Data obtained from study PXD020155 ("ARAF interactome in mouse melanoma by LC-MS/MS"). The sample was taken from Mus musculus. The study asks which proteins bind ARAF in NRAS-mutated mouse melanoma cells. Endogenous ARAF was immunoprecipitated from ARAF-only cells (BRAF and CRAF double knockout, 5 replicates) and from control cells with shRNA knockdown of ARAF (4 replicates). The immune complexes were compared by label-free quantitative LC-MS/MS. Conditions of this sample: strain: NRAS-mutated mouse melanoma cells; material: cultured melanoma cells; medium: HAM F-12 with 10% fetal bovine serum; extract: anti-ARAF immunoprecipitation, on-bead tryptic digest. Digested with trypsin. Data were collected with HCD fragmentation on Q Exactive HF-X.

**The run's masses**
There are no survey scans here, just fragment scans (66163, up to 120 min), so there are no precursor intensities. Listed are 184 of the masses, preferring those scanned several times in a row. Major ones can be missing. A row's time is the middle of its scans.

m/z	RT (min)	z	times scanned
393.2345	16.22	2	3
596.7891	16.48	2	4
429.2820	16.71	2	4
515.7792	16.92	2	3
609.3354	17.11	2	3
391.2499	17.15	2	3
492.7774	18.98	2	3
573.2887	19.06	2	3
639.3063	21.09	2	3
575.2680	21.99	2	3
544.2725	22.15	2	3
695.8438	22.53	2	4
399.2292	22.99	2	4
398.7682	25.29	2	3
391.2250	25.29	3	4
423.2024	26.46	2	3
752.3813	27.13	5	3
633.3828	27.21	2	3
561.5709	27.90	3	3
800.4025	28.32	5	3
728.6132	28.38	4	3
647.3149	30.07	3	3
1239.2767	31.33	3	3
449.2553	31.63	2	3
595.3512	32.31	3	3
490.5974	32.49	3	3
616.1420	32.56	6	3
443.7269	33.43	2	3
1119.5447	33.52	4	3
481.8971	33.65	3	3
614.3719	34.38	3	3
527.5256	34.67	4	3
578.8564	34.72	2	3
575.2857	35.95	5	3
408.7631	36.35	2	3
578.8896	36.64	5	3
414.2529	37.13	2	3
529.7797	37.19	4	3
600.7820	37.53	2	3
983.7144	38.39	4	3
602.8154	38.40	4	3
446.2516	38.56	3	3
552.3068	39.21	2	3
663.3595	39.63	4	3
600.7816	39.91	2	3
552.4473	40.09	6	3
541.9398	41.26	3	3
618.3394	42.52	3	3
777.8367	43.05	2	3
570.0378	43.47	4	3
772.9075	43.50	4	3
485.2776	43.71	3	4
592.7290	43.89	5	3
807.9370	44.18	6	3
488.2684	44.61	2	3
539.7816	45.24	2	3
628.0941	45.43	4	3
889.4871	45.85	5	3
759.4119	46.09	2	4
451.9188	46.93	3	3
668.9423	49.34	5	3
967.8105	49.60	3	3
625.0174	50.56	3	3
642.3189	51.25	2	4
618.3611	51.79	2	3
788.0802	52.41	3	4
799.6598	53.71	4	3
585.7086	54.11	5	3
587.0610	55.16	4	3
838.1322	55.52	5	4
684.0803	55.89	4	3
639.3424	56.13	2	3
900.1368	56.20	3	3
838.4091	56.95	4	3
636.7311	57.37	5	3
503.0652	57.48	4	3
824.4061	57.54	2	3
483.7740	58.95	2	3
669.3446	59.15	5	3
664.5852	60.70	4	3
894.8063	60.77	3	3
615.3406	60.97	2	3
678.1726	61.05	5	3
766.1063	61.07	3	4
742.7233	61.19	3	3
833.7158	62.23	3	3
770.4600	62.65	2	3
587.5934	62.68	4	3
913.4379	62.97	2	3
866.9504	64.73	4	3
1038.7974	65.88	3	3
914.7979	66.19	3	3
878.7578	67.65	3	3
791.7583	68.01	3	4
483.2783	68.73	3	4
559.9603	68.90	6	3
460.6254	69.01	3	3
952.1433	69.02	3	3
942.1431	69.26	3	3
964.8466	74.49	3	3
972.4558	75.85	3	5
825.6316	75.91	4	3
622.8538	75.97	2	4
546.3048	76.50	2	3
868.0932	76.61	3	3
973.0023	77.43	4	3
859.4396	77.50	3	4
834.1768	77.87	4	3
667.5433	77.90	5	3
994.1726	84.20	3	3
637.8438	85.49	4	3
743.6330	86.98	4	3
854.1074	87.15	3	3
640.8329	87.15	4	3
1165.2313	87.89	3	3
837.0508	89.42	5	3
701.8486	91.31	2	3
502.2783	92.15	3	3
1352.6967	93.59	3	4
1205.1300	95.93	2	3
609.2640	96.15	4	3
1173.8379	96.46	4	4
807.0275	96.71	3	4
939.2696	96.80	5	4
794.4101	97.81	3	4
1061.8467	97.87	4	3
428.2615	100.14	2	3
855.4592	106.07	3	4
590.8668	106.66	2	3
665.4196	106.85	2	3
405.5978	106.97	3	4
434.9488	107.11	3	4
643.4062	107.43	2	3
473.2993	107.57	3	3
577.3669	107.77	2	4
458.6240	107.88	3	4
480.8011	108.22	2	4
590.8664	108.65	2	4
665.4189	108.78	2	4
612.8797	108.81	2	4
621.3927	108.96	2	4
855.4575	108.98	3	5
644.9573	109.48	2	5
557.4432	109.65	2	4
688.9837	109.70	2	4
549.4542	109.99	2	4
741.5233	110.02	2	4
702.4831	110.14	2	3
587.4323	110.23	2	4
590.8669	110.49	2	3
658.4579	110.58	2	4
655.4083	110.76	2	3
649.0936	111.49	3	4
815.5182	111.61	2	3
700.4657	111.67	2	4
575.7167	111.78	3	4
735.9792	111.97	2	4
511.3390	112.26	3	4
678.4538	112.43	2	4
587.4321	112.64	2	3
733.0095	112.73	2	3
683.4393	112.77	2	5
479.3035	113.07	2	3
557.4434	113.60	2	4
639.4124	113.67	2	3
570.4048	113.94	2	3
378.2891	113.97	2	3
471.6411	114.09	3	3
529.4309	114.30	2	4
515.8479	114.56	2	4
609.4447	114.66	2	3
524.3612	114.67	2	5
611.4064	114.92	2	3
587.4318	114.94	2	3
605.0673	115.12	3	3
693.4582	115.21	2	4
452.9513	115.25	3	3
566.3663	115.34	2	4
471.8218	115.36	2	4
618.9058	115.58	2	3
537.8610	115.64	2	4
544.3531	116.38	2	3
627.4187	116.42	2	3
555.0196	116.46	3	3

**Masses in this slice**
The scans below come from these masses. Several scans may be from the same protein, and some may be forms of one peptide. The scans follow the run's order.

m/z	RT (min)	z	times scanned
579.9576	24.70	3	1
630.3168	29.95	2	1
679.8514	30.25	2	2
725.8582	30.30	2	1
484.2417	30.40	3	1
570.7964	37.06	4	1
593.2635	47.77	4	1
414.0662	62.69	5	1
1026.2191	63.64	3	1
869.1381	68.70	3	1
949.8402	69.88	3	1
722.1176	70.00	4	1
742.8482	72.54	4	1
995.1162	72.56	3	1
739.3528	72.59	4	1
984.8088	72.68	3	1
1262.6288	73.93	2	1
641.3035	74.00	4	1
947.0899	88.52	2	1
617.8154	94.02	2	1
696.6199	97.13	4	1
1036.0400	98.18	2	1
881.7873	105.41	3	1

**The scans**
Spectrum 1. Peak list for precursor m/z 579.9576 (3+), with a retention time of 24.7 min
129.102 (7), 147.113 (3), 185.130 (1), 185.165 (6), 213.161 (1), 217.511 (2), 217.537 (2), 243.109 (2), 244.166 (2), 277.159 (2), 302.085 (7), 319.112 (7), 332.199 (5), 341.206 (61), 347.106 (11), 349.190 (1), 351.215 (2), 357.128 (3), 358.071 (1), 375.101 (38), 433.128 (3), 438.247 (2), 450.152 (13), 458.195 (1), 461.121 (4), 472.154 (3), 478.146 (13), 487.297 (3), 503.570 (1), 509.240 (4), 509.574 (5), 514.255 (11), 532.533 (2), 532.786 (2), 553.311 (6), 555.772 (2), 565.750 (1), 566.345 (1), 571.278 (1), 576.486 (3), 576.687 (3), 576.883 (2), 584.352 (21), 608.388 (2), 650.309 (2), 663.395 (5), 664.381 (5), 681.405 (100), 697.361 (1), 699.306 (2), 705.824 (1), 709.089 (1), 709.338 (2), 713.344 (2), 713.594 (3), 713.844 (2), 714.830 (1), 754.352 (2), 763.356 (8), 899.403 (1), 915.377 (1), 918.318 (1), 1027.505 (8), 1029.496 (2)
Likeliest peptide: VIPENGPAAQDPHKVK plus a calcium ion in place of two protons (+37.947 Da), site not determined
Confidence in the match: about even, 40%
Source protein: 2-oxoglutarate dehydrogenase complex component E1 (Ogdh, Q60597), if the peptide is right
Annotation: 147.113 is y1+ | 608.388 is y5+ | 650.309 is y12++ | 714.830 is y13++ | 763.356 is y14++ | 509.240 is y14+++ | 213.161 is b2+ | 129.102 is y1-H2O+ | 555.772 is y10-H2O++ | 705.824 is y13-H2O++ | 754.352 is y14-H2O++ | 185.165 is a2+ | 509.574 is y14+++ 13C

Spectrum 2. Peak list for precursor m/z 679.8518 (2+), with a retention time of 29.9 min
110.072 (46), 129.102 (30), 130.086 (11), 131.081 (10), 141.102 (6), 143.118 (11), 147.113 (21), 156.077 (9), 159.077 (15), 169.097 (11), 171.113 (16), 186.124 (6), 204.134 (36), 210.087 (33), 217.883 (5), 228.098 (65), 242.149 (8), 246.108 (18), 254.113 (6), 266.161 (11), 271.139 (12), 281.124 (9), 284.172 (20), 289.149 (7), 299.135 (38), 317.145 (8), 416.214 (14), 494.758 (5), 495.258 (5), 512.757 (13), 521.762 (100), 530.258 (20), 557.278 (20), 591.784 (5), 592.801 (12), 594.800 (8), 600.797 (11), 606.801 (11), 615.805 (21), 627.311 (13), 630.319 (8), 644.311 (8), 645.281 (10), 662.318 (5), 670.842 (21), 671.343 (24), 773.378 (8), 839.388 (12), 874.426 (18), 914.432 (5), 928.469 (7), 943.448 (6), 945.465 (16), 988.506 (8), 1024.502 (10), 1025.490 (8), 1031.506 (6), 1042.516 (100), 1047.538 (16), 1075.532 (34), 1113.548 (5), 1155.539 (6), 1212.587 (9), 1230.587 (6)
Likeliest peptide: VAAEWRNTFHK
Confidence in the match: almost certain, 99%
Source protein: 2-oxoglutarate dehydrogenase complex component E1 (Ogdh, Q60597)
Annotation: 147.113 is y1+ | 284.172 is y2+ | 988.506 is y7+ | 494.758 is y7++ | 594.800 is y9++ | 630.319 is y10++ | 171.113 is b2+ | 242.149 is b3+ | 557.278 is b5+ | 928.469 is b8+ | 1075.532 is b9+ | 1212.587 is b10+ | 606.801 is b10++ | 129.102 is y1-H2O+ | 130.086 is y1-NH3+ | 266.161 is y2-H2O+ | 143.118 is a2+ | 1047.538 is a9+ | 670.842 is parent-H2O++ | 671.343 is parent-NH3++ | 110.072 is imm. H | 495.258 is y7++ 13C

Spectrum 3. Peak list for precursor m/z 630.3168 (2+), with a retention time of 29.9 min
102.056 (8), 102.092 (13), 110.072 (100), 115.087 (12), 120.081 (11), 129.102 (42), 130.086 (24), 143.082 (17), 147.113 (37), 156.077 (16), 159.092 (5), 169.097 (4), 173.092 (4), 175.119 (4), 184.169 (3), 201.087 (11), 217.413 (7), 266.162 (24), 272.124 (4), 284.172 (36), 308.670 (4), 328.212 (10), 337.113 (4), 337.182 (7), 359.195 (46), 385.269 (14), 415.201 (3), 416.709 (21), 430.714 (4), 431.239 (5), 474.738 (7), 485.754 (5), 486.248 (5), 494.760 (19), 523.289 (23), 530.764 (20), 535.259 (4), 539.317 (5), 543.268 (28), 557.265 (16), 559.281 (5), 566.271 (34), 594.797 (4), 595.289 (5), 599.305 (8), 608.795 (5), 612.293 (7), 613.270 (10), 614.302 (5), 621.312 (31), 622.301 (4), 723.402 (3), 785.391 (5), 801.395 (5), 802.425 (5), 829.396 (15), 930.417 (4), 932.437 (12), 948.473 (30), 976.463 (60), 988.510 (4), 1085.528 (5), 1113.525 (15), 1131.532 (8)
Compared with scan 2, this peptide measures about 99.07 Da lighter. Shared peaks include that scan's y1+, y2+, y7+, y7++ and y9++. Shifted by that mass, divided by the ion's charge: scan 2's b3+ to 143.082 (b2+ here), b8+ to 829.396 (b7+ here), b9+ to 976.463 (b8+ here), b10+ to 1113.525 (b9+ here), b10++ to 557.265 (b9++ here).
Likeliest peptide: AAEWRNTFHK
Confidence in the match: almost certain, 99%
Source protein: 2-oxoglutarate dehydrogenase complex component E1 (Ogdh, Q60597)
Annotation: 147.113 is y1+ | 284.172 is y2+ | 431.239 is y3+ | 802.425 is y6+ | 988.510 is y7+ | 494.760 is y7++ | 559.281 is y8++ | 594.797 is y9++ | 143.082 is b2+ | 272.124 is b3+ | 614.302 is b5+ | 829.396 is b7+ | 415.201 is b7++ | 976.463 is b8+ | 1113.525 is b9+ | 557.265 is b9++ | 129.102 is y1-H2O+ | 130.086 is y1-NH3+ | 266.162 is y2-H2O+ | 485.754 is y7-H2O++ | 486.248 is y7-NH3++ | 115.087 is a2+ | 801.395 is a7+ | 948.473 is a8+ | 1085.528 is a9+ | 621.312 is parent-H2O++ | 173.092 is internal AE-CO | 201.087 is internal AE | 543.268 is internal AEWR | 102.056 is imm. E | 110.072 is imm. H | 120.081 is imm. F | 159.092 is imm. W

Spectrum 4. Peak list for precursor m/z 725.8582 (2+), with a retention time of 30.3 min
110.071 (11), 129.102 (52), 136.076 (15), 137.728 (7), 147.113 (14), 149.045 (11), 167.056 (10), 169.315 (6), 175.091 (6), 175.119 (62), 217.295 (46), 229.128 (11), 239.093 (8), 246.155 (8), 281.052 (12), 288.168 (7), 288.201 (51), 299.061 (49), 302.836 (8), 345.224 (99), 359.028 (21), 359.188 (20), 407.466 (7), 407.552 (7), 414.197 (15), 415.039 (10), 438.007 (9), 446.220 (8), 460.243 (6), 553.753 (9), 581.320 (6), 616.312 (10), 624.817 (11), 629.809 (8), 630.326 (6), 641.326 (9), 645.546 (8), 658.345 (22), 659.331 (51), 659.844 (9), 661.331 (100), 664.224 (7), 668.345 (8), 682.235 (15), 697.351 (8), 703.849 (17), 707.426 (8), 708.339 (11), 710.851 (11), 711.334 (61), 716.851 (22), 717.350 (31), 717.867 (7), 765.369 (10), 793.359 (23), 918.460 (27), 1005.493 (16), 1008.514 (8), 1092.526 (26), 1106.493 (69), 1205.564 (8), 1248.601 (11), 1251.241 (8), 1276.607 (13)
Likeliest peptide: MARSSPYPTDVAR
Confidence in the match: almost certain, 99%
Source protein: 2-oxoglutarate dehydrogenase complex component E1 (Ogdh, Q60597)
Annotation: 175.119 is y1+ | 246.155 is y2+ | 345.224 is y3+ | 460.243 is y4+ | 658.345 is y6+ | 918.460 is y8+ | 1005.493 is y9+ | 1092.526 is y10+ | 624.817 is y11++ | 359.188 is b3+ | 446.220 is b4+ | 793.359 is b7+ | 1106.493 is b10+ | 553.753 is b10++ | 1205.564 is b11+ | 1276.607 is b12+ | 229.128 is y2-NH3+ | 641.326 is y6-NH3+ | 616.312 is y11-NH3++ | 629.809 is b12-H2O++ | 175.091 is a2+ | 765.369 is a7+ | 1248.601 is a12+ | 716.851 is parent-H2O++ | 717.350 is parent-NH3++ | 136.076 is imm. Y

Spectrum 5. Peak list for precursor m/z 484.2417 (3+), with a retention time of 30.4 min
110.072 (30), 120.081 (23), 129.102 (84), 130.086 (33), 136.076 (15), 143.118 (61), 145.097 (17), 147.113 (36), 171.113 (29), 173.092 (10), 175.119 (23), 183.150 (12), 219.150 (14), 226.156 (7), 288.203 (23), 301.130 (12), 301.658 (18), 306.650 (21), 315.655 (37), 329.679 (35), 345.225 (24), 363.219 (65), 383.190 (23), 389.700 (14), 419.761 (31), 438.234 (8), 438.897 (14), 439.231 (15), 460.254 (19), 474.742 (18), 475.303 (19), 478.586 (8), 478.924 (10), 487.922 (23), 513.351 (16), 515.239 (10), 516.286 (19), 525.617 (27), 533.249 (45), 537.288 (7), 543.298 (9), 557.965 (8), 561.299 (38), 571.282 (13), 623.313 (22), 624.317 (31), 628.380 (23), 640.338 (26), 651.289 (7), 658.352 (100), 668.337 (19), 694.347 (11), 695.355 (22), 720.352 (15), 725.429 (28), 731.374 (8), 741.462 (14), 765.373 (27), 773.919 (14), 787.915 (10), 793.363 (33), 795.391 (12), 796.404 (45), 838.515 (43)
Same neutral mass as scan 4, in a different charge state and at about the same time. The peaks in common include scan 4's b7+, y1+, y3+, y4+ and y6+.
Likeliest peptide: MARSSPYPTDVAR
Confidence in the match: almost certain, 99%
Source protein: 2-oxoglutarate dehydrogenase complex component E1 (Ogdh, Q60597)
Annotation: 175.119 is y1+ | 345.225 is y3+ | 460.254 is y4+ | 561.299 is y5+ | 658.352 is y6+ | 329.679 is y6++ | 533.249 is b5+ | 315.655 is b6++ | 793.363 is b7+ | 640.338 is y6-H2O+ | 515.239 is b5-H2O+ | 306.650 is b6-H2O++ | 765.373 is a7+ | 136.076 is imm. Y

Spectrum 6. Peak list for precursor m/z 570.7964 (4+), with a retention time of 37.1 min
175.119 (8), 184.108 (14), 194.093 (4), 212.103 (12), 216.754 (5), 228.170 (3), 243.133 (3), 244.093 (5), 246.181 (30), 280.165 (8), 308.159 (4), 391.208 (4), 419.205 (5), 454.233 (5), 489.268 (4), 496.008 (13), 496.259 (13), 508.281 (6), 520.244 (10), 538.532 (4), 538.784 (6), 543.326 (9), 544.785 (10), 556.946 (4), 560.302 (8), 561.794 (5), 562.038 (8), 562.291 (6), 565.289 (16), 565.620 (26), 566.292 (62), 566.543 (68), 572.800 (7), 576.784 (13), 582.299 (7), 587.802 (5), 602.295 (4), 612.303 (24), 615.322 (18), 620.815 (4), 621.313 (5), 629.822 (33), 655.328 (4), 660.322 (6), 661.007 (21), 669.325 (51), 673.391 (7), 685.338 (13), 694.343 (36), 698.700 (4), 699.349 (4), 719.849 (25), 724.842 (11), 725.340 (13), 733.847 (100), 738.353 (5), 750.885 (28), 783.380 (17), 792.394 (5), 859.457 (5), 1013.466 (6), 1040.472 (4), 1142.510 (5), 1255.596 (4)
Likeliest peptide: EGIHVRLSGQDVERGTFSHR
Confidence in the match: highly likely, 90%
Source protein: 2-oxoglutarate dehydrogenase complex component E1 (Ogdh, Q60597)
Annotation: 175.119 is y1+ | 544.785 is y9++ | 602.295 is y10++ | 738.353 is y13++ | 582.299 is y15+++ | 615.322 is y16+++ | 661.007 is y17+++ | 496.008 is y17++++ | 698.700 is y18+++ | 538.532 is y19++++ | 419.205 is b4-H2O+ | 587.802 is b11-H2O++ | 566.292 is parent-H2O++++ | 566.543 is parent-NH3++++ | 496.259 is y17++++ 13C | 538.784 is y19++++ 13C

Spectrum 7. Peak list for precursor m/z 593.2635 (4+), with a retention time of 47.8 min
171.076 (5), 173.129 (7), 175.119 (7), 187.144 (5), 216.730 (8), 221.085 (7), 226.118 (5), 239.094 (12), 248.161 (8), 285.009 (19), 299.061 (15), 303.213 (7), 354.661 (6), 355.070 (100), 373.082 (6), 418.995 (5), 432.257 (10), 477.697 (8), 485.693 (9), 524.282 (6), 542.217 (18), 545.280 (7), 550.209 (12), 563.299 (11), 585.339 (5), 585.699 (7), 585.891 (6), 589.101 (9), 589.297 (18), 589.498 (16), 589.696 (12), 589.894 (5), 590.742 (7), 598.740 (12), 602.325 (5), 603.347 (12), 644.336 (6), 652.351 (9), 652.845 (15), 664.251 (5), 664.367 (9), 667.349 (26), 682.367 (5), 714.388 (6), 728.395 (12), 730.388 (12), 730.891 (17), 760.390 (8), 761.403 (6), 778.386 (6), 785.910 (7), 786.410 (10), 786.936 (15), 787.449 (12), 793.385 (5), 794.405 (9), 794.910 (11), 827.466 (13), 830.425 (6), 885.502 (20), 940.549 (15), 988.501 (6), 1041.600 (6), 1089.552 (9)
Likeliest peptide: RNGHNEMDEPM[+15.9949]FTQPLM[+15.9949]YK
Confidence in the match: more likely than not, 70%
Other contenders: RNGHNEM[+15.9949]DEPMFTQPLM[+15.9949]YK - less likely, 20%
The peaks do not settle the modification site.
Source protein: 2-oxoglutarate dehydrogenase complex component E1 (Ogdh, Q60597)
Annotation under the best match: 667.349 is y5+ | 354.661 is b6++ | 477.697 is b8++ | 542.217 is b9++ | 590.742 is b10++ | 664.251 is b11++ | 603.347 is y5-CH4SO+ | 778.386 is y6-NH3+

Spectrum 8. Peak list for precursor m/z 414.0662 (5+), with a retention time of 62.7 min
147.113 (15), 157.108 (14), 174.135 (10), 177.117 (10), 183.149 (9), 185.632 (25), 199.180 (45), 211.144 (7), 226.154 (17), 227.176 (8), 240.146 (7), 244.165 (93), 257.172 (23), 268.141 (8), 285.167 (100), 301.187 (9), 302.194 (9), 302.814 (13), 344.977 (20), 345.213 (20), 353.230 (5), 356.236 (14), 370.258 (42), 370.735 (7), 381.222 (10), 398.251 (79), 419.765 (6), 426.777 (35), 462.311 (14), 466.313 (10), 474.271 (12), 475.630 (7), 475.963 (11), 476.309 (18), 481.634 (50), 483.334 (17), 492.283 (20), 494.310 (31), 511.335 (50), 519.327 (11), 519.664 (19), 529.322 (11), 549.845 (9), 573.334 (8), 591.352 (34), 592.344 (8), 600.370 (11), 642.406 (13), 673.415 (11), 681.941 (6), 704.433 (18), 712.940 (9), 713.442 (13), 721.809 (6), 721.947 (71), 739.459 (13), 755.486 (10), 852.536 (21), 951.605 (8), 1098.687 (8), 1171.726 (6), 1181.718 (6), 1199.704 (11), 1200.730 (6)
Likeliest peptide: RQILLPFRKPLIVFTPK
Confidence in the match: almost certain, 99%
Source protein: 2-oxoglutarate dehydrogenase complex component E1 (Ogdh, Q60597)
Annotation: 147.113 is y1+ | 244.165 is y2+ | 345.213 is y3+ | 492.283 is y4+ | 591.352 is y5+ | 704.433 is y6+ | 673.415 is y11++ | 721.947 is y12++ | 481.634 is y12+++ | 519.327 is y13+++ | 285.167 is b2+ | 398.251 is b3+ | 511.335 is b4+ | 681.941 is b11++ | 226.154 is y2-H2O+ | 474.271 is y4-H2O+ | 573.334 is y5-H2O+ | 712.940 is y12-H2O++ | 268.141 is b2-NH3+ | 381.222 is b3-NH3+ | 494.310 is b4-NH3+ | 257.172 is a2+ | 370.258 is a3+ | 183.149 is internal LP-CO | 199.180 is internal IL-CO | 211.144 is internal LP | 227.176 is internal IL | 529.322 is internal PFRK | 739.459 is internal PFRKPL | 519.664 is y13+++ 13C | 713.442 is y12-H2O++ 13C

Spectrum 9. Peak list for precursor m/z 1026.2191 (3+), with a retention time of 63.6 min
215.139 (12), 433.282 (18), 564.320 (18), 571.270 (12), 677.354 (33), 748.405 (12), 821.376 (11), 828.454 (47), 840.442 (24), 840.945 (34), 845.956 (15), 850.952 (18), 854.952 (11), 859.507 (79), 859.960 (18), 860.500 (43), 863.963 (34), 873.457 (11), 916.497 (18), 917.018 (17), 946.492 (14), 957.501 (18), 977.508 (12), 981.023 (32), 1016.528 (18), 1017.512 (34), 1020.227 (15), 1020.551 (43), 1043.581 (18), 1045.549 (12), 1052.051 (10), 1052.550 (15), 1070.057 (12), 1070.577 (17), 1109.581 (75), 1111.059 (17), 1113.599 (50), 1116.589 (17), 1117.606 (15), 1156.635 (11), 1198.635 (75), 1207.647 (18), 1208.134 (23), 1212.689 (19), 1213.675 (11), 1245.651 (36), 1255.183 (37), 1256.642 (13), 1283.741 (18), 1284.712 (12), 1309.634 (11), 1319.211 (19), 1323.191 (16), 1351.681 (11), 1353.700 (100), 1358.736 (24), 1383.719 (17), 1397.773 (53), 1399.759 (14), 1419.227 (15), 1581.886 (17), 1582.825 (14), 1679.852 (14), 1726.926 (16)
Likeliest peptide: VTDRNITLSLVANPSHLEAADPVVMGKTK
Confidence in the match: almost certain, 99%
Source protein: 2-oxoglutarate dehydrogenase complex component E1 (Ogdh, Q60597)
Annotation: 433.282 is y4+ | 564.320 is y5+ | 859.507 is y8+ | 1116.589 is y11+ | 1245.651 is y12+ | 1358.736 is y13+ | 748.405 is y14++ | 1582.825 is y15+ | 1679.852 is y16+ | 840.442 is y16++ | 1212.689 is b11+ | 1283.741 is b12+ | 1397.773 is b13+ | 1581.886 is b15+ | 859.960 is b16++ | 916.497 is b17++ | 981.023 is b18++ | 1016.528 is b19++ | 1052.051 is b20++ | 1109.581 is b21++ | 1207.647 is b23++ | 957.501 is y9-NH3+ | 850.952 is b16-H2O++ | 1198.635 is b23-H2O++ | 1020.227 is parent-H2O+++ | 1020.551 is parent-NH3+++ | 215.139 is internal IT | 840.945 is y16++ 13C | 1052.550 is b20++ 13C

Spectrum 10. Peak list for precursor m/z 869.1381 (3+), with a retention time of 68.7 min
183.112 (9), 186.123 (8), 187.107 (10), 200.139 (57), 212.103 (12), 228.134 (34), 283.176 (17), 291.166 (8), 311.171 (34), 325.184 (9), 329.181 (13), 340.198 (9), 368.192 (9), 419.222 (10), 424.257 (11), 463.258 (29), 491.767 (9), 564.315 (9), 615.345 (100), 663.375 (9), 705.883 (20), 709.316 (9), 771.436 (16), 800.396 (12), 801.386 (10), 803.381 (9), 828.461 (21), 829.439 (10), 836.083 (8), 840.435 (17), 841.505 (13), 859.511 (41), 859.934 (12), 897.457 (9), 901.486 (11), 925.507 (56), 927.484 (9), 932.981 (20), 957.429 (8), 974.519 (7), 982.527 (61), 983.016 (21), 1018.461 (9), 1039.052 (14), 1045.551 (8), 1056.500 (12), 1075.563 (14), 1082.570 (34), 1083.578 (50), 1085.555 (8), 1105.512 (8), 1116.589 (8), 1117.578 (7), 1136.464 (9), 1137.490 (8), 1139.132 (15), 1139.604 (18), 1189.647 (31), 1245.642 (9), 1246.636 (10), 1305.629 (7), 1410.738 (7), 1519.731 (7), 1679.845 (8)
Compared with scan 9, this peptide measures about 471.24 Da lighter. Shared peaks include that scan's y5+, y8+, y11+, y12+, y16+ and y16++.
Likeliest peptide: NITLSLVANPSHLEAADPVVMGKTK
Confidence in the match: almost certain, 99%
Source protein: 2-oxoglutarate dehydrogenase complex component E1 (Ogdh, Q60597)
Annotation: 564.315 is y5+ | 663.375 is y6+ | 859.511 is y8+ | 974.519 is y9+ | 1045.551 is y10+ | 1116.589 is y11+ | 1245.642 is y12+ | 1679.845 is y16+ | 840.435 is y16++ | 897.457 is y17++ | 932.981 is y18++ | 982.527 is y19++ | 1039.052 is y20++ | 1082.570 is y21++ | 1139.132 is y22++ | 1189.647 is y23++ | 228.134 is b2+ | 329.181 is b3+ | 841.505 is y8-H2O+ | 311.171 is b3-H2O+ | 424.257 is b4-H2O+ | 615.345 is b12-H2O++ | 200.139 is a2+ | 186.123 is internal GK | 212.103 is internal NP | 1246.636 is y12+ 13C
Probably mixed in: SVGDGETVEFDVVEGEKGAEAANVTGPGGVPVQGSK (4+, m/z 868.92): 187.107 is b2+ | 291.166 is y3+ | 419.222 is y4+ | 771.436 is y8+ | 925.507 is y10+ | 1083.578 is y12+ | 1136.464 is b11+

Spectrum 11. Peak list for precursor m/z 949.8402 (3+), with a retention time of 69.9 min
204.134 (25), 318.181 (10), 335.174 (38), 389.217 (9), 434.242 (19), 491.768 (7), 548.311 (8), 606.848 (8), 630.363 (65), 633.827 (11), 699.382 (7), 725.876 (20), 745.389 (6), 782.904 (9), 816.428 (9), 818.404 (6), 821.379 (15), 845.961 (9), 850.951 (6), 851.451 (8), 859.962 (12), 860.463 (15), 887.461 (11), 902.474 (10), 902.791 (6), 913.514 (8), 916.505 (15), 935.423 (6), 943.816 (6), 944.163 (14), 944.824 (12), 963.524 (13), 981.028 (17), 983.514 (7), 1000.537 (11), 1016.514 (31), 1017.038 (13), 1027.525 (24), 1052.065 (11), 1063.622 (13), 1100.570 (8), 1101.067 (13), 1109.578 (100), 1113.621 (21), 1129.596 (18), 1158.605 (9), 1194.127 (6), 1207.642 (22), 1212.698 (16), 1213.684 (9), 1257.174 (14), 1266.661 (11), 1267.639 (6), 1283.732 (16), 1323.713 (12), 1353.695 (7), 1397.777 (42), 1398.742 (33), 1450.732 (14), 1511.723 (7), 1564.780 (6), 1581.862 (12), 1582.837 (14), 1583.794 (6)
Relative to scan 9, the neutral mass is about 229.14 Da lighter. Shared peaks include that scan's b13+, b15+, b16++, b17++, b18++, b20++, b21++ and b23++. Shifted by that mass, divided by the ion's charge: that scan's y8+ to 630.363 (y6+ here), y11+ to 887.461 (y9+ here), y12+ to 1016.514 (y10+ here), y13+ to 1129.596 (y11+ here), y14++ to 633.827 (y12++ here).
Likeliest peptide: VTDRNITLSLVANPSHLEAADPVVMGK
Confidence in the match: almost certain, 99%
Source protein: 2-oxoglutarate dehydrogenase complex component E1 (Ogdh, Q60597)
Annotation: 204.134 is y2+ | 335.174 is y3+ | 434.242 is y4+ | 630.363 is y6+ | 745.389 is y7+ | 816.428 is y8+ | 887.461 is y9+ | 1016.514 is y10+ | 1129.596 is y11+ | 1266.661 is y12+ | 633.827 is y12++ | 1353.695 is y13+ | 1450.732 is y14+ | 725.876 is y14++ | 1564.780 is y15+ | 782.904 is y15++ | 818.404 is y16++ | 699.382 is b6+ | 913.514 is b8+ | 1000.537 is b9+ | 1113.621 is b10+ | 1212.698 is b11+ | 606.848 is b11++ | 1283.732 is b12+ | 1397.777 is b13+ | 1581.862 is b15+ | 859.962 is b16++ | 916.505 is b17++ | 981.028 is b18++ | 1052.065 is b20++ | 1109.578 is b21++ | 1207.642 is b23++ | 1257.174 is b24++ | 983.514 is b9-NH3+ | 491.768 is b9-H2O++ | 548.311 is b10-H2O++ | 850.951 is b16-H2O++ | 851.451 is b16-NH3++ | 1100.570 is b21-H2O++ | 1101.067 is b21-NH3++ | 944.163 is parent-NH3+++ | 860.463 is b16++ 13C

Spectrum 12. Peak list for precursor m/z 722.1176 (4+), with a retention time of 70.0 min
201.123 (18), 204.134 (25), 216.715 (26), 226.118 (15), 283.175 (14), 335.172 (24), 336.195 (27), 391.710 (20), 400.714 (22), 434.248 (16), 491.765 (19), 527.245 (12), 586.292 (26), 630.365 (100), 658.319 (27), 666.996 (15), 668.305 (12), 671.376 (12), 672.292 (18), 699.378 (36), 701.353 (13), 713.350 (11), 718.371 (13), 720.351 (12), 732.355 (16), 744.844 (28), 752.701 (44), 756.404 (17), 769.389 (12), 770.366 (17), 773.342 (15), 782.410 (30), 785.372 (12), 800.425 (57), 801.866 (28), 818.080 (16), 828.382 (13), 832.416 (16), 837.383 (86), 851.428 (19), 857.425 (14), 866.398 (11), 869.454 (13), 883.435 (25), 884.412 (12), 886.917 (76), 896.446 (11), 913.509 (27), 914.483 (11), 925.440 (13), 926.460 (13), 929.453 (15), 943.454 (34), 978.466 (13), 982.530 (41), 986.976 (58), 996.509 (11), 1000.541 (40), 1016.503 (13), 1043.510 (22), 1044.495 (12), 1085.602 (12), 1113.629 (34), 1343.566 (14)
Compared with scan 11, this peptide measures about 37.94 Da heavier. The peaks in common include scan 11's b6+, b8+, b9+, b10+, y2+, y3+ and y6+. Shifted by that mass, divided by the ion's charge: scan 11's y14++ to 744.844, y15++ to 801.866, y16++ to 837.383.
Likeliest peptide: VTDRNITLSLVANPSHLEAADPVVMGK plus a calcium ion in place of two protons (+37.947 Da), site not determined
Confidence in the match: highly likely, 90%
Source protein: 2-oxoglutarate dehydrogenase complex component E1 (Ogdh, Q60597)
Annotation: 204.134 is y2+ | 335.172 is y3+ | 630.365 is y6+ | 744.844 is y14++ | 801.866 is y15++ | 837.383 is y16++ | 886.917 is y17++ | 943.454 is y18++ | 986.976 is y19++ | 658.319 is y19+++ | 1043.510 is y20++ | 201.123 is b2+ | 586.292 is b5+ | 699.378 is b6+ | 800.425 is b7+ | 400.714 is b7++ | 913.509 is b8+ | 1000.541 is b9+ | 1113.629 is b10+ | 666.996 is b18+++ | 752.701 is b21+++ | 818.080 is b23+++ | 869.454 is y9-H2O+ | 828.382 is y16-H2O++ | 978.466 is y19-NH3++ | 782.410 is b7-H2O+ | 391.710 is b7-H2O++ | 982.530 is b9-H2O+ | 491.765 is b9-H2O++

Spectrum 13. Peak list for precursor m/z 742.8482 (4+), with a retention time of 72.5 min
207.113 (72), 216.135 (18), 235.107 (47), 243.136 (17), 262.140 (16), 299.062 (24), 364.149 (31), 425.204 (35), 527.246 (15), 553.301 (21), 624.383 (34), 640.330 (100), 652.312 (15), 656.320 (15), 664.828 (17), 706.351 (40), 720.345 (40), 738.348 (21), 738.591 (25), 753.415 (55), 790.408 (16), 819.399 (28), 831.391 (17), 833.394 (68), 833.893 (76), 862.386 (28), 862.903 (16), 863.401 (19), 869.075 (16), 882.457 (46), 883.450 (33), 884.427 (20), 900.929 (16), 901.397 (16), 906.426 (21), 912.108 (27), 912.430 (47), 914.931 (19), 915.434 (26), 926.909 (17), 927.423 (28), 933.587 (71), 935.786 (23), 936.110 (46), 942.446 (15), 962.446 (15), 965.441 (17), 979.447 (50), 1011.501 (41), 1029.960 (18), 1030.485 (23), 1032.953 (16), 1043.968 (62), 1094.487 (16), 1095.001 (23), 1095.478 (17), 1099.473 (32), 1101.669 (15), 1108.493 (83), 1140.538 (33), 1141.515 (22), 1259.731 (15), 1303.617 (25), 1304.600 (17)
Likeliest peptide: not identified

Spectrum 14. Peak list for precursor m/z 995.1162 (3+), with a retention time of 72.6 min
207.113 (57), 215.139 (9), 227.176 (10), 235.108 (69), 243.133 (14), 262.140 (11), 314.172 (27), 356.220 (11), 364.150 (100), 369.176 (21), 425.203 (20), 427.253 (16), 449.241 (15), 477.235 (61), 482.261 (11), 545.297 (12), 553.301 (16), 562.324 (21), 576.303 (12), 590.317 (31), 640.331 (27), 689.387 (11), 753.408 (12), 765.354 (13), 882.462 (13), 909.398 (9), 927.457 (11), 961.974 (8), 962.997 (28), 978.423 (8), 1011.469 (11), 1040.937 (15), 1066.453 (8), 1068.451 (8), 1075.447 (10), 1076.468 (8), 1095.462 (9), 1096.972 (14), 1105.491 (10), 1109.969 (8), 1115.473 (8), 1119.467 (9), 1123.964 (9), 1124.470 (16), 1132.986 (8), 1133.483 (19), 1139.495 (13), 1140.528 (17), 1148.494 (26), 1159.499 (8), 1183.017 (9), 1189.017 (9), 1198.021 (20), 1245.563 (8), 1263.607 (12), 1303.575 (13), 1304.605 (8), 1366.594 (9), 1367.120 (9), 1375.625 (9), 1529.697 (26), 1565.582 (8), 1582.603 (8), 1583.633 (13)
Likeliest peptide: YAELLVSQGVVNQPEYEEEISKYDK, carrying an iron(III) ion in place of three protons (+52.911 Da) at an undetermined site
Confidence in the match: highly likely, 90%
Source protein: 2-oxoglutarate dehydrogenase complex component E1 (Ogdh, Q60597)
Annotation: 262.140 is y2+ | 425.203 is y3+ | 553.301 is y4+ | 640.331 is y5+ | 753.408 is y6+ | 882.462 is y7+ | 1582.603 is y12+ | 235.108 is b2+ | 364.150 is b3+ | 477.235 is b4+ | 590.317 is b5+ | 689.387 is b6+ | 1565.582 is y12-NH3+ | 1095.462 is y18-H2O++ | 1189.017 is y20-NH3++ | 207.113 is a2+ | 449.241 is a4+ | 562.324 is a5+ | 215.139 is internal EL-CO | 227.176 is internal LL | 243.133 is internal EL | 314.172 is internal AEL | 356.220 is internal ELL | 427.253 is internal AELL

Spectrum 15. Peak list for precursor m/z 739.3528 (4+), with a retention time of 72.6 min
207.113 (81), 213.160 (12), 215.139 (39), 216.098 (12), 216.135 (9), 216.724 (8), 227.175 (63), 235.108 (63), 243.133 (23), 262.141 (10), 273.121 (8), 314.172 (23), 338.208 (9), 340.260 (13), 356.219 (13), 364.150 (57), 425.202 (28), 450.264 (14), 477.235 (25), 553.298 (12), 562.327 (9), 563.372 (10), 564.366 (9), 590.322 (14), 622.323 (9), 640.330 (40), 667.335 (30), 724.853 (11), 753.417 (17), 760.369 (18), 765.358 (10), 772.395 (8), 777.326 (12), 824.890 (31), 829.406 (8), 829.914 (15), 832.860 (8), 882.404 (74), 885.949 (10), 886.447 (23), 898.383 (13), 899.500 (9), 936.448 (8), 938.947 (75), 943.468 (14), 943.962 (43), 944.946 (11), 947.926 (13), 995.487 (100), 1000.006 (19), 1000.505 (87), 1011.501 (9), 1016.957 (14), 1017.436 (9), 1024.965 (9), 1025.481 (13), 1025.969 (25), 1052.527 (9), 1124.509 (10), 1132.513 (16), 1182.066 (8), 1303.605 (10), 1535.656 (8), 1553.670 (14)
Relative to scan 14, this peptide measures about 28.94 Da lighter. Recurring here: that scan's b3+, b4+, b5+, y2+, y3+, y4+, y5+ and y6+. Shifted by that mass: scan 14's y12+ to 1553.670.
Likeliest peptide: YAELLVSQGVVNQPEYEEEISKYDK plus an aluminium ion in place of three protons (+23.958 Da), site not determined
Confidence in the match: highly likely, 90%
Source protein: 2-oxoglutarate dehydrogenase complex component E1 (Ogdh, Q60597)
Annotation: 262.141 is y2+ | 425.202 is y3+ | 553.298 is y4+ | 640.330 is y5+ | 753.417 is y6+ | 1011.501 is y8+ | 1303.605 is y10+ | 1553.670 is y12+ | 777.326 is y12++ | 898.383 is y14++ | 947.926 is y15++ | 1025.969 is y17++ | 235.108 is b2+ | 364.150 is b3+ | 477.235 is b4+ | 590.322 is b5+ | 622.323 is y5-H2O+ | 1535.656 is y12-H2O+ | 1016.957 is y17-H2O++ | 1124.509 is y19-H2O++ | 207.113 is a2+ | 562.327 is a5+ | 273.121 is internal SQG | 314.172 is internal AEL | 338.208 is internal ELL-H2O | 356.219 is internal ELL

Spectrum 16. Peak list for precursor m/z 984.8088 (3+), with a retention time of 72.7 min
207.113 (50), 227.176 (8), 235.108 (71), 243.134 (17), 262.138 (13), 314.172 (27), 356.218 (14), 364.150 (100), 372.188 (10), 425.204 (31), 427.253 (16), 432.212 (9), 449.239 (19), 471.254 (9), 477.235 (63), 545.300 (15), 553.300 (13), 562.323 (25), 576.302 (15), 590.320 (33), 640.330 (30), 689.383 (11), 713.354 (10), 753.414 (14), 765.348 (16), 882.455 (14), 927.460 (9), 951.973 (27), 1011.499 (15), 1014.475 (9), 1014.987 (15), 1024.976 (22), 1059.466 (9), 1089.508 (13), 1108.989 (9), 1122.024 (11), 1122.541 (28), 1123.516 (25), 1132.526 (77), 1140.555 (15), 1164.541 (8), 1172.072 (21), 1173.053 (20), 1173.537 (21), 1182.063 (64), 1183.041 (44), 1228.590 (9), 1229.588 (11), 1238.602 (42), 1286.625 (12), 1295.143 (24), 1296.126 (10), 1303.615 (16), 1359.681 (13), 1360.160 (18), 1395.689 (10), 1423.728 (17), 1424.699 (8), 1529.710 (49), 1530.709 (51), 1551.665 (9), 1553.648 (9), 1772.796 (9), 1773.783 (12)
Likeliest peptide: unknown

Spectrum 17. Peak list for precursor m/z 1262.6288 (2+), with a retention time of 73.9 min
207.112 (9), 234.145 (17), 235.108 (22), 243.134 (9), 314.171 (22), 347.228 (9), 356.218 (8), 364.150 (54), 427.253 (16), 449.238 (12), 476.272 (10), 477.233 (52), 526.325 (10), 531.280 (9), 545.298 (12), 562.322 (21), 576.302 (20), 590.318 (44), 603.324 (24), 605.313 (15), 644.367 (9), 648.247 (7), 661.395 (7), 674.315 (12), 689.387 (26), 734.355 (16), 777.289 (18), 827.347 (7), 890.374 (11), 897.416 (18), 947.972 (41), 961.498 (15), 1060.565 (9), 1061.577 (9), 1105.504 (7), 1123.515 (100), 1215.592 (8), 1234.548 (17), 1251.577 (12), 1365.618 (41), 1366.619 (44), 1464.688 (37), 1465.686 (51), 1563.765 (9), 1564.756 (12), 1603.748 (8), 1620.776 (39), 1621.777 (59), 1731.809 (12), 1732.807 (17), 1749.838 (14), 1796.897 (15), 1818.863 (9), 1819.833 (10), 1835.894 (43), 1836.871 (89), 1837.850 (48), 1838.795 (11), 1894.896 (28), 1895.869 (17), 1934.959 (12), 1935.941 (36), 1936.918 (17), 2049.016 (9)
Compared with scan 15, this peptide measures about 430.14 Da lighter. Recurring here: that scan's b2+, b3+, b4+ and b5+. Moved by the same mass: scan 15's y12+ to 1123.515 (y9+ here).
Likeliest peptide: YAELLVSQGVVNQPEYEEEISK
Confidence in the match: almost certain, 99%
Source protein: 2-oxoglutarate dehydrogenase complex component E1 (Ogdh, Q60597)
Annotation: 234.145 is y2+ | 347.228 is y3+ | 476.272 is y4+ | 605.313 is y5+ | 734.355 is y6+ | 897.416 is y7+ | 1123.515 is y9+ | 1251.577 is y10+ | 1365.618 is y11+ | 1464.688 is y12+ | 1563.765 is y13+ | 1620.776 is y14+ | 235.108 is b2+ | 364.150 is b3+ | 477.233 is b4+ | 590.318 is b5+ | 689.387 is b6+ | 961.498 is b9+ | 1060.565 is b10+ | 1105.504 is y9-H2O+ | 1234.548 is y10-NH3+ | 1603.748 is y14-NH3+ | 1731.809 is y15-NH3+ | 207.112 is a2+ | 449.238 is a4+ | 562.322 is a5+ | 661.395 is a6+ | 243.134 is internal EL | 314.171 is internal AEL | 356.218 is internal ELL | 427.253 is internal AELL | 648.247 is internal PEYEE | 777.289 is internal PEYEEE | 1061.577 is b10+ 13C | 1366.619 is y11+ 13C | 1465.686 is y12+ 13C | 1564.756 is y13+ 13C | 1621.777 is y14+ 13C | 1732.807 is y15-NH3+ 13C

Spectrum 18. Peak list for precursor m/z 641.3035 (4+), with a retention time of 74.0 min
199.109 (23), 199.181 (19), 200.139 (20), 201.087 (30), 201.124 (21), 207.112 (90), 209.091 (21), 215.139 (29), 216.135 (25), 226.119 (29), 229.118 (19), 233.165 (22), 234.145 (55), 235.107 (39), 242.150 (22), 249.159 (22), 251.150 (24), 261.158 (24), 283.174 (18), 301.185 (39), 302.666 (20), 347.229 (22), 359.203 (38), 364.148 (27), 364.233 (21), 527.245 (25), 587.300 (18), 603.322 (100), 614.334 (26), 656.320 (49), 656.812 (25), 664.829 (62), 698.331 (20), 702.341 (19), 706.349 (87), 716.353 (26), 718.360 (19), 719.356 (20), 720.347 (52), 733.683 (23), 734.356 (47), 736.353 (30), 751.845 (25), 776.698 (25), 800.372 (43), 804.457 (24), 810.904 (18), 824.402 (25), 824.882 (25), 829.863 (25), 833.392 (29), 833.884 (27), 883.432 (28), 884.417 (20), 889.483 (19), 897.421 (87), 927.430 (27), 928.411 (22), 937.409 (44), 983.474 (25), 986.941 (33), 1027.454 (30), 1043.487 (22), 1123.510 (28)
Likeliest peptide: YAELLVSQGVVNQPEYEEEISK, carrying a calcium ion in place of two protons (+37.947 Da) at an undetermined site
Confidence in the match: about even, 40%
Source protein: 2-oxoglutarate dehydrogenase complex component E1 (Ogdh, Q60597), if the peptide is right
Annotation: 234.145 is y2+ | 347.229 is y3+ | 734.356 is y6+ | 897.421 is y7+ | 829.863 is y14++ | 937.409 is y16++ | 986.941 is y17++ | 1043.487 is y18++ | 235.107 is b2+ | 364.148 is b3+ | 216.135 is y2-H2O+ | 587.300 is y5-H2O+ | 716.353 is y6-H2O+ | 928.411 is y16-H2O++ | 207.112 is a2+

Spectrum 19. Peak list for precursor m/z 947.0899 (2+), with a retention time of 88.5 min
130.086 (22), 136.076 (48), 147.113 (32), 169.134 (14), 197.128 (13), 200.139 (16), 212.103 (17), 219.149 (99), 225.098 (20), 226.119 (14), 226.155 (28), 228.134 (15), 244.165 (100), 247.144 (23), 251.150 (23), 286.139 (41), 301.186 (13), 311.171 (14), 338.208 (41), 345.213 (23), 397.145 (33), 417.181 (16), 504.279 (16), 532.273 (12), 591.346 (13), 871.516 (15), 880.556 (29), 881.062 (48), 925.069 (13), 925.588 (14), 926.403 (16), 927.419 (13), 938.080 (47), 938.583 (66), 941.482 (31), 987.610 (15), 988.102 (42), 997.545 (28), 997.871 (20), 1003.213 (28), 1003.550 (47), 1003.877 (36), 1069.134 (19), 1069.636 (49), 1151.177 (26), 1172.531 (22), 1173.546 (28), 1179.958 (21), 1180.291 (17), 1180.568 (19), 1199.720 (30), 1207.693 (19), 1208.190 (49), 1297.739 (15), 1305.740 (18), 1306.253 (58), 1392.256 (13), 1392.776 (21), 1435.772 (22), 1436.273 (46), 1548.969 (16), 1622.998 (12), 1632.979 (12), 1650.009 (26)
Compared with scan 8, the neutral mass is about 173.13 Da lighter. The peaks in common include that scan's y1+, y2+, y3+ and y5+. Moved by the same mass: scan 8's b4+ to 338.208 (b3+ here).
Likeliest peptide: [-17.0265]-QILLPFRKPLIVFTPK
Confidence in the match: highly likely, 90%
Source protein: 2-oxoglutarate dehydrogenase complex component E1 (Ogdh, Q60597)
Annotation: 147.113 is y1+ | 244.165 is y2+ | 345.213 is y3+ | 591.346 is y5+ | 338.208 is b3+ | 1548.969 is b13+ | 1650.009 is b14+ | 130.086 is y1-NH3+ | 226.155 is y2-H2O+ | 1632.979 is b14-NH3+ | 197.128 is a2+ | 938.080 is parent-H2O++ | 938.583 is parent-NH3++

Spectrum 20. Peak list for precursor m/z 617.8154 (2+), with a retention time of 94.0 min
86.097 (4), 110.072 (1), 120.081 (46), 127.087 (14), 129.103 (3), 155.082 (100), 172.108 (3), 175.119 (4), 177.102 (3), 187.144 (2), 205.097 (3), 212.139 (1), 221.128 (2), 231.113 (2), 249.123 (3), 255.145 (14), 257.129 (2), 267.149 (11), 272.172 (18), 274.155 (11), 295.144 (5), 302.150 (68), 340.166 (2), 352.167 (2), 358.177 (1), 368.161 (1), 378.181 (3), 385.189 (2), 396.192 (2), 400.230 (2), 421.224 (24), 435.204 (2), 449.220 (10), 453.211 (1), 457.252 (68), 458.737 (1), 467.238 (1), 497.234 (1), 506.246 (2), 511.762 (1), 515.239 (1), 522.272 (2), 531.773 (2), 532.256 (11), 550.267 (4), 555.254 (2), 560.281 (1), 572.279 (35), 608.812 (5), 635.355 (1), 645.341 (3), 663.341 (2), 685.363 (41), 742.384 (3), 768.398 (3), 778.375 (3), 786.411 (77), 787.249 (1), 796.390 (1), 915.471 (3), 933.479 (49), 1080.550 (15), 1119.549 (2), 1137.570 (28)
Likeliest peptide: PGFFTLDGQPR
Confidence in the match: almost certain, 99%
Source protein: 2-oxoglutarate dehydrogenase complex component E1 (Ogdh, Q60597)
Annotation: 175.119 is y1+ | 272.172 is y2+ | 400.230 is y3+ | 457.252 is y4+ | 572.279 is y5+ | 685.363 is y6+ | 786.411 is y7+ | 933.479 is y8+ | 467.238 is y8++ | 1080.550 is y9+ | 1137.570 is y10+ | 155.082 is b2+ | 302.150 is b3+ | 449.220 is b4+ | 550.267 is b5+ | 778.375 is b7+ | 255.145 is y2-NH3+ | 555.254 is y5-NH3+ | 768.398 is y7-H2O+ | 915.471 is y8-H2O+ | 531.773 is y9-H2O++ | 1119.549 is y10-H2O+ | 560.281 is y10-H2O++ | 532.256 is b5-H2O+ | 645.341 is b6-H2O+ | 127.087 is a2+ | 274.155 is a3+ | 421.224 is a4+ | 522.272 is a5+ | 608.812 is parent-H2O++ | 177.102 is internal GF-CO | 205.097 is internal GF | 221.128 is internal FT-CO | 231.113 is internal FT-H2O | 249.123 is internal FT | 267.149 is internal FF-CO | 295.144 is internal FF | 352.167 is internal GFF | 378.181 is internal FFT-H2O | 396.192 is internal FFT | 453.211 is internal GFFT | 86.097 is imm. L/I | 120.081 is imm. F

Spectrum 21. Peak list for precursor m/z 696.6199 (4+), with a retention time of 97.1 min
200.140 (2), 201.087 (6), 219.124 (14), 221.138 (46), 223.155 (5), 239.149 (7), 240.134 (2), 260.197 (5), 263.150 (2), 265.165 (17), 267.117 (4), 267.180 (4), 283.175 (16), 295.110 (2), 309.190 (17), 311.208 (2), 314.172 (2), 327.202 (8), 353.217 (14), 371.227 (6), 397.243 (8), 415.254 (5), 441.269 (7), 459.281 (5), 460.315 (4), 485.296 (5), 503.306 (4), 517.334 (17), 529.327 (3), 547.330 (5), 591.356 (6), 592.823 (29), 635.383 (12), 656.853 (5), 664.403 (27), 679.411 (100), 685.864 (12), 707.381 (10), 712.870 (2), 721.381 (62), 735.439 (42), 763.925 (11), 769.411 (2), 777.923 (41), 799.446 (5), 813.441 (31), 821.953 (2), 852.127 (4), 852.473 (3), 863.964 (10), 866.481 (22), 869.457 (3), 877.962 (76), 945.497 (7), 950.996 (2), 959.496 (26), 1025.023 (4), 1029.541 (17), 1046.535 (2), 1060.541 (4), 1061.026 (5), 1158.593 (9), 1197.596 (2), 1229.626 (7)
Likeliest peptide: RELVTNRTVDWALAEYMAFGSLLK
Confidence in the match: almost certain, 99%
Source protein: 2-oxoglutarate dehydrogenase complex component E1 (Ogdh, Q60597)
Annotation: 260.197 is y2+ | 460.315 is y4+ | 517.334 is y5+ | 664.403 is y6+ | 735.439 is y7+ | 866.481 is y8+ | 1029.541 is y9+ | 1158.593 is y10+ | 1229.626 is y11+ | 707.381 is y13++ | 592.823 is b10++ | 685.864 is b11++ | 721.381 is b12++ | 777.923 is b13++ | 813.441 is b14++ | 877.962 is b15++ | 959.496 is b16++ | 1025.023 is b17++ | 1060.541 is b18++ | 852.473 is b7-NH3+ | 712.870 is b12-NH3++ | 769.411 is b13-NH3++ | 869.457 is b15-NH3++ | 201.087 is internal AE | 267.117 is internal YM-CO | 295.110 is internal YM | 314.172 is internal LAE | 371.227 is internal GSLL

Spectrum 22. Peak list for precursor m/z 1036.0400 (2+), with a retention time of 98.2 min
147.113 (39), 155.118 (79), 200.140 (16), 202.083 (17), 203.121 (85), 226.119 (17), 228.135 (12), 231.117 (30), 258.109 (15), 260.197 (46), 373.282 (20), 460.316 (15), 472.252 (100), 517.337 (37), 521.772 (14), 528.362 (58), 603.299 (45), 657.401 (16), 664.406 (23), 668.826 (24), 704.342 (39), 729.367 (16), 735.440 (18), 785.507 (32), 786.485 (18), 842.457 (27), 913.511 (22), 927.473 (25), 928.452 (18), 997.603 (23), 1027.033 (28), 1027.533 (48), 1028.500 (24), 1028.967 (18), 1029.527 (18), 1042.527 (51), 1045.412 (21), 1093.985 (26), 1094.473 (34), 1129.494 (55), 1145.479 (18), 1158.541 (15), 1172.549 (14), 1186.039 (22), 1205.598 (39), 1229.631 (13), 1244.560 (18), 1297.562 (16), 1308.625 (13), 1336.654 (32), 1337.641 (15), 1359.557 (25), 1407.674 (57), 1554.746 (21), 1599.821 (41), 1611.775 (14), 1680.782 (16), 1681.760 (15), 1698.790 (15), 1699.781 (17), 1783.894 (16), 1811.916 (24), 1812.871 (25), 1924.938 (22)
Compared with scan 21, the neutral mass is about 712.39 Da lighter. Shared peaks include scan 21's y2+, y4+, y5+, y6+, y7+, y9+ and y11+. Shifted by that mass, divided by the ion's charge: that scan's b15++ to 521.772 (b9++ here), b16++ to 603.299 (b10++ here), b17++ to 668.826 (b11++ here), b18++ to 704.342 (b12++ here).
Likeliest peptide: RTVDWALAEYMAFGSLLK
Confidence in the match: almost certain, 99%
Source protein: 2-oxoglutarate dehydrogenase complex component E1 (Ogdh, Q60597)
Annotation: 147.113 is y1+ | 260.197 is y2+ | 373.282 is y3+ | 460.316 is y4+ | 517.337 is y5+ | 664.406 is y6+ | 735.440 is y7+ | 1029.527 is y9+ | 1229.631 is y11+ | 1599.821 is y14+ | 472.252 is b4+ | 729.367 is b6+ | 842.457 is b7+ | 1042.527 is b9+ | 521.772 is b9++ | 1205.598 is b10+ | 603.299 is b10++ | 1336.654 is b11+ | 668.826 is b11++ | 1407.674 is b12+ | 704.342 is b12++ | 1554.746 is b13+ | 1611.775 is b14+ | 1698.790 is b15+ | 1924.938 is b17+ | 1680.782 is b15-H2O+ | 1681.760 is b15-NH3+ | 1027.033 is parent-H2O++ | 1027.533 is parent-NH3++ | 1699.781 is b15+ 13C

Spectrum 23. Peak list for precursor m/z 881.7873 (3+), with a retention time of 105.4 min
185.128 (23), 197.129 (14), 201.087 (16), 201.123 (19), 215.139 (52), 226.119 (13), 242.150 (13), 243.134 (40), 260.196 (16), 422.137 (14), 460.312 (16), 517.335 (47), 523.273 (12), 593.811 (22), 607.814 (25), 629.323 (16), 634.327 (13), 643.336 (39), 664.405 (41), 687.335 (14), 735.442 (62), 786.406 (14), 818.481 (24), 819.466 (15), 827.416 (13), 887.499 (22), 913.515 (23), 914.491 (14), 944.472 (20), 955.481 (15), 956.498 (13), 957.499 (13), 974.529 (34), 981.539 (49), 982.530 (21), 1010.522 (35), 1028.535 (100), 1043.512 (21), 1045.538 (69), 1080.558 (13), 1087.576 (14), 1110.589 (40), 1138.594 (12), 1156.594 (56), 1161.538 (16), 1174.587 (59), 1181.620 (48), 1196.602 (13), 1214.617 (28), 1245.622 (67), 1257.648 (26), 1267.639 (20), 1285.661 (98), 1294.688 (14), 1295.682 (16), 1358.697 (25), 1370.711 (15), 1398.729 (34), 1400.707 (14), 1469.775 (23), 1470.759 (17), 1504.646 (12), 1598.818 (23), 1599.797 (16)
Relative to scan 21, the neutral mass is about 140.11 Da lighter. The peaks in common include scan 21's y2+, y4+, y5+, y6+ and y7+.
Likeliest peptide: ELVTNRTVDWALAEYM[+15.9949]AFGSLLK
Confidence in the match: almost certain, 99%
Source protein: 2-oxoglutarate dehydrogenase complex component E1 (Ogdh, Q60597)
Annotation: 260.196 is y2+ | 460.312 is y4+ | 517.335 is y5+ | 664.405 is y6+ | 735.442 is y7+ | 1045.538 is y9+ | 523.273 is y9++ | 1174.587 is y10+ | 1245.622 is y11+ | 1358.697 is y12+ | 1257.648 is y22++ | 243.134 is b2+ | 913.515 is b8+ | 1028.535 is b9+ | 1214.617 is b10+ | 607.814 is b10++ | 1285.661 is b11+ | 643.336 is b11++ | 1398.729 is b12+ | 1469.775 is b13+ | 1598.818 is b14+ | 818.481 is y8-CH4SO+ | 981.539 is y9-CH4SO+ | 1110.589 is y10-CH4SO+ | 1181.620 is y11-CH4SO+ | 1010.522 is b9-H2O+ | 1196.602 is b10-H2O+ | 1267.639 is b11-H2O+ | 634.327 is b11-H2O++ | 215.139 is a2+ | 185.128 is internal AL | 201.087 is internal AE | 201.123 is internal VT

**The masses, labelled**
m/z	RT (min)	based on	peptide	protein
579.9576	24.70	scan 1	VIPENGPAAQDPHKVK + a calcium ion in place of two protons (+37.947 Da) (site open) (only a guess)	Ogdh, if the peptide is right
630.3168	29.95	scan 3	AAEWRNTFHK	Ogdh
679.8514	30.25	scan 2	VAAEWRNTFHK	Ogdh
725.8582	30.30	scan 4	MARSSPYPTDVAR	Ogdh
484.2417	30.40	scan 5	MARSSPYPTDVAR	Ogdh
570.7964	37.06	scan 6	EGIHVRLSGQDVERGTFSHR	Ogdh
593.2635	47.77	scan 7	RNGHNEMDEPM[+15.9949]FTQPLM[+15.9949]YK (site uncertain)	Ogdh
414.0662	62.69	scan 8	RQILLPFRKPLIVFTPK	Ogdh
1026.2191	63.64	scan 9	VTDRNITLSLVANPSHLEAADPVVMGKTK	Ogdh
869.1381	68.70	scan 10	NITLSLVANPSHLEAADPVVMGKTK	Ogdh
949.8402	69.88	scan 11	VTDRNITLSLVANPSHLEAADPVVMGK	Ogdh
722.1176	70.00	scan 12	VTDRNITLSLVANPSHLEAADPVVMGK plus a calcium ion in place of two protons (+37.947 Da), site not determined	Ogdh
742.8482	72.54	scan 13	unlabelled	-
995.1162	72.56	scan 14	YAELLVSQGVVNQPEYEEEISKYDK and an iron(III) ion in place of three protons (+52.911 Da), position not fixed by the fragments	Ogdh
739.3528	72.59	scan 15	YAELLVSQGVVNQPEYEEEISKYDK and an aluminium ion in place of three protons (+23.958 Da), position not fixed by the fragments	Ogdh
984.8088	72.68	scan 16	unlabelled	-
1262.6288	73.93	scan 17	YAELLVSQGVVNQPEYEEEISK	Ogdh
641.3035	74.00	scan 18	YAELLVSQGVVNQPEYEEEISK with a calcium ion in place of two protons (+37.947 Da) (unlocalised) (only a guess)	Ogdh, if the peptide is right
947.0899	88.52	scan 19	[-17.0265]-QILLPFRKPLIVFTPK	Ogdh
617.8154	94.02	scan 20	PGFFTLDGQPR	Ogdh
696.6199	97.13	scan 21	RELVTNRTVDWALAEYMAFGSLLK	Ogdh
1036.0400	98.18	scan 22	RTVDWALAEYMAFGSLLK	Ogdh
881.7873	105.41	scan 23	ELVTNRTVDWALAEYM[+15.9949]AFGSLLK	Ogdh

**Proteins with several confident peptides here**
- Scans 2, 3, 4, 5, 6, 7, 8, 9, 10, 11, 12, 14, 15, 17, 19, 20, 21, 22 and 23: 16 peptides of 2-oxoglutarate dehydrogenase complex component E1 (Ogdh, Q60597). These scans cover residues 361-389, 454-466, 489-499, 510-528, 540-564, 590-600, 643-686 and 844-860 of its 1023 residues. Scans 1 and 18 may belong here too.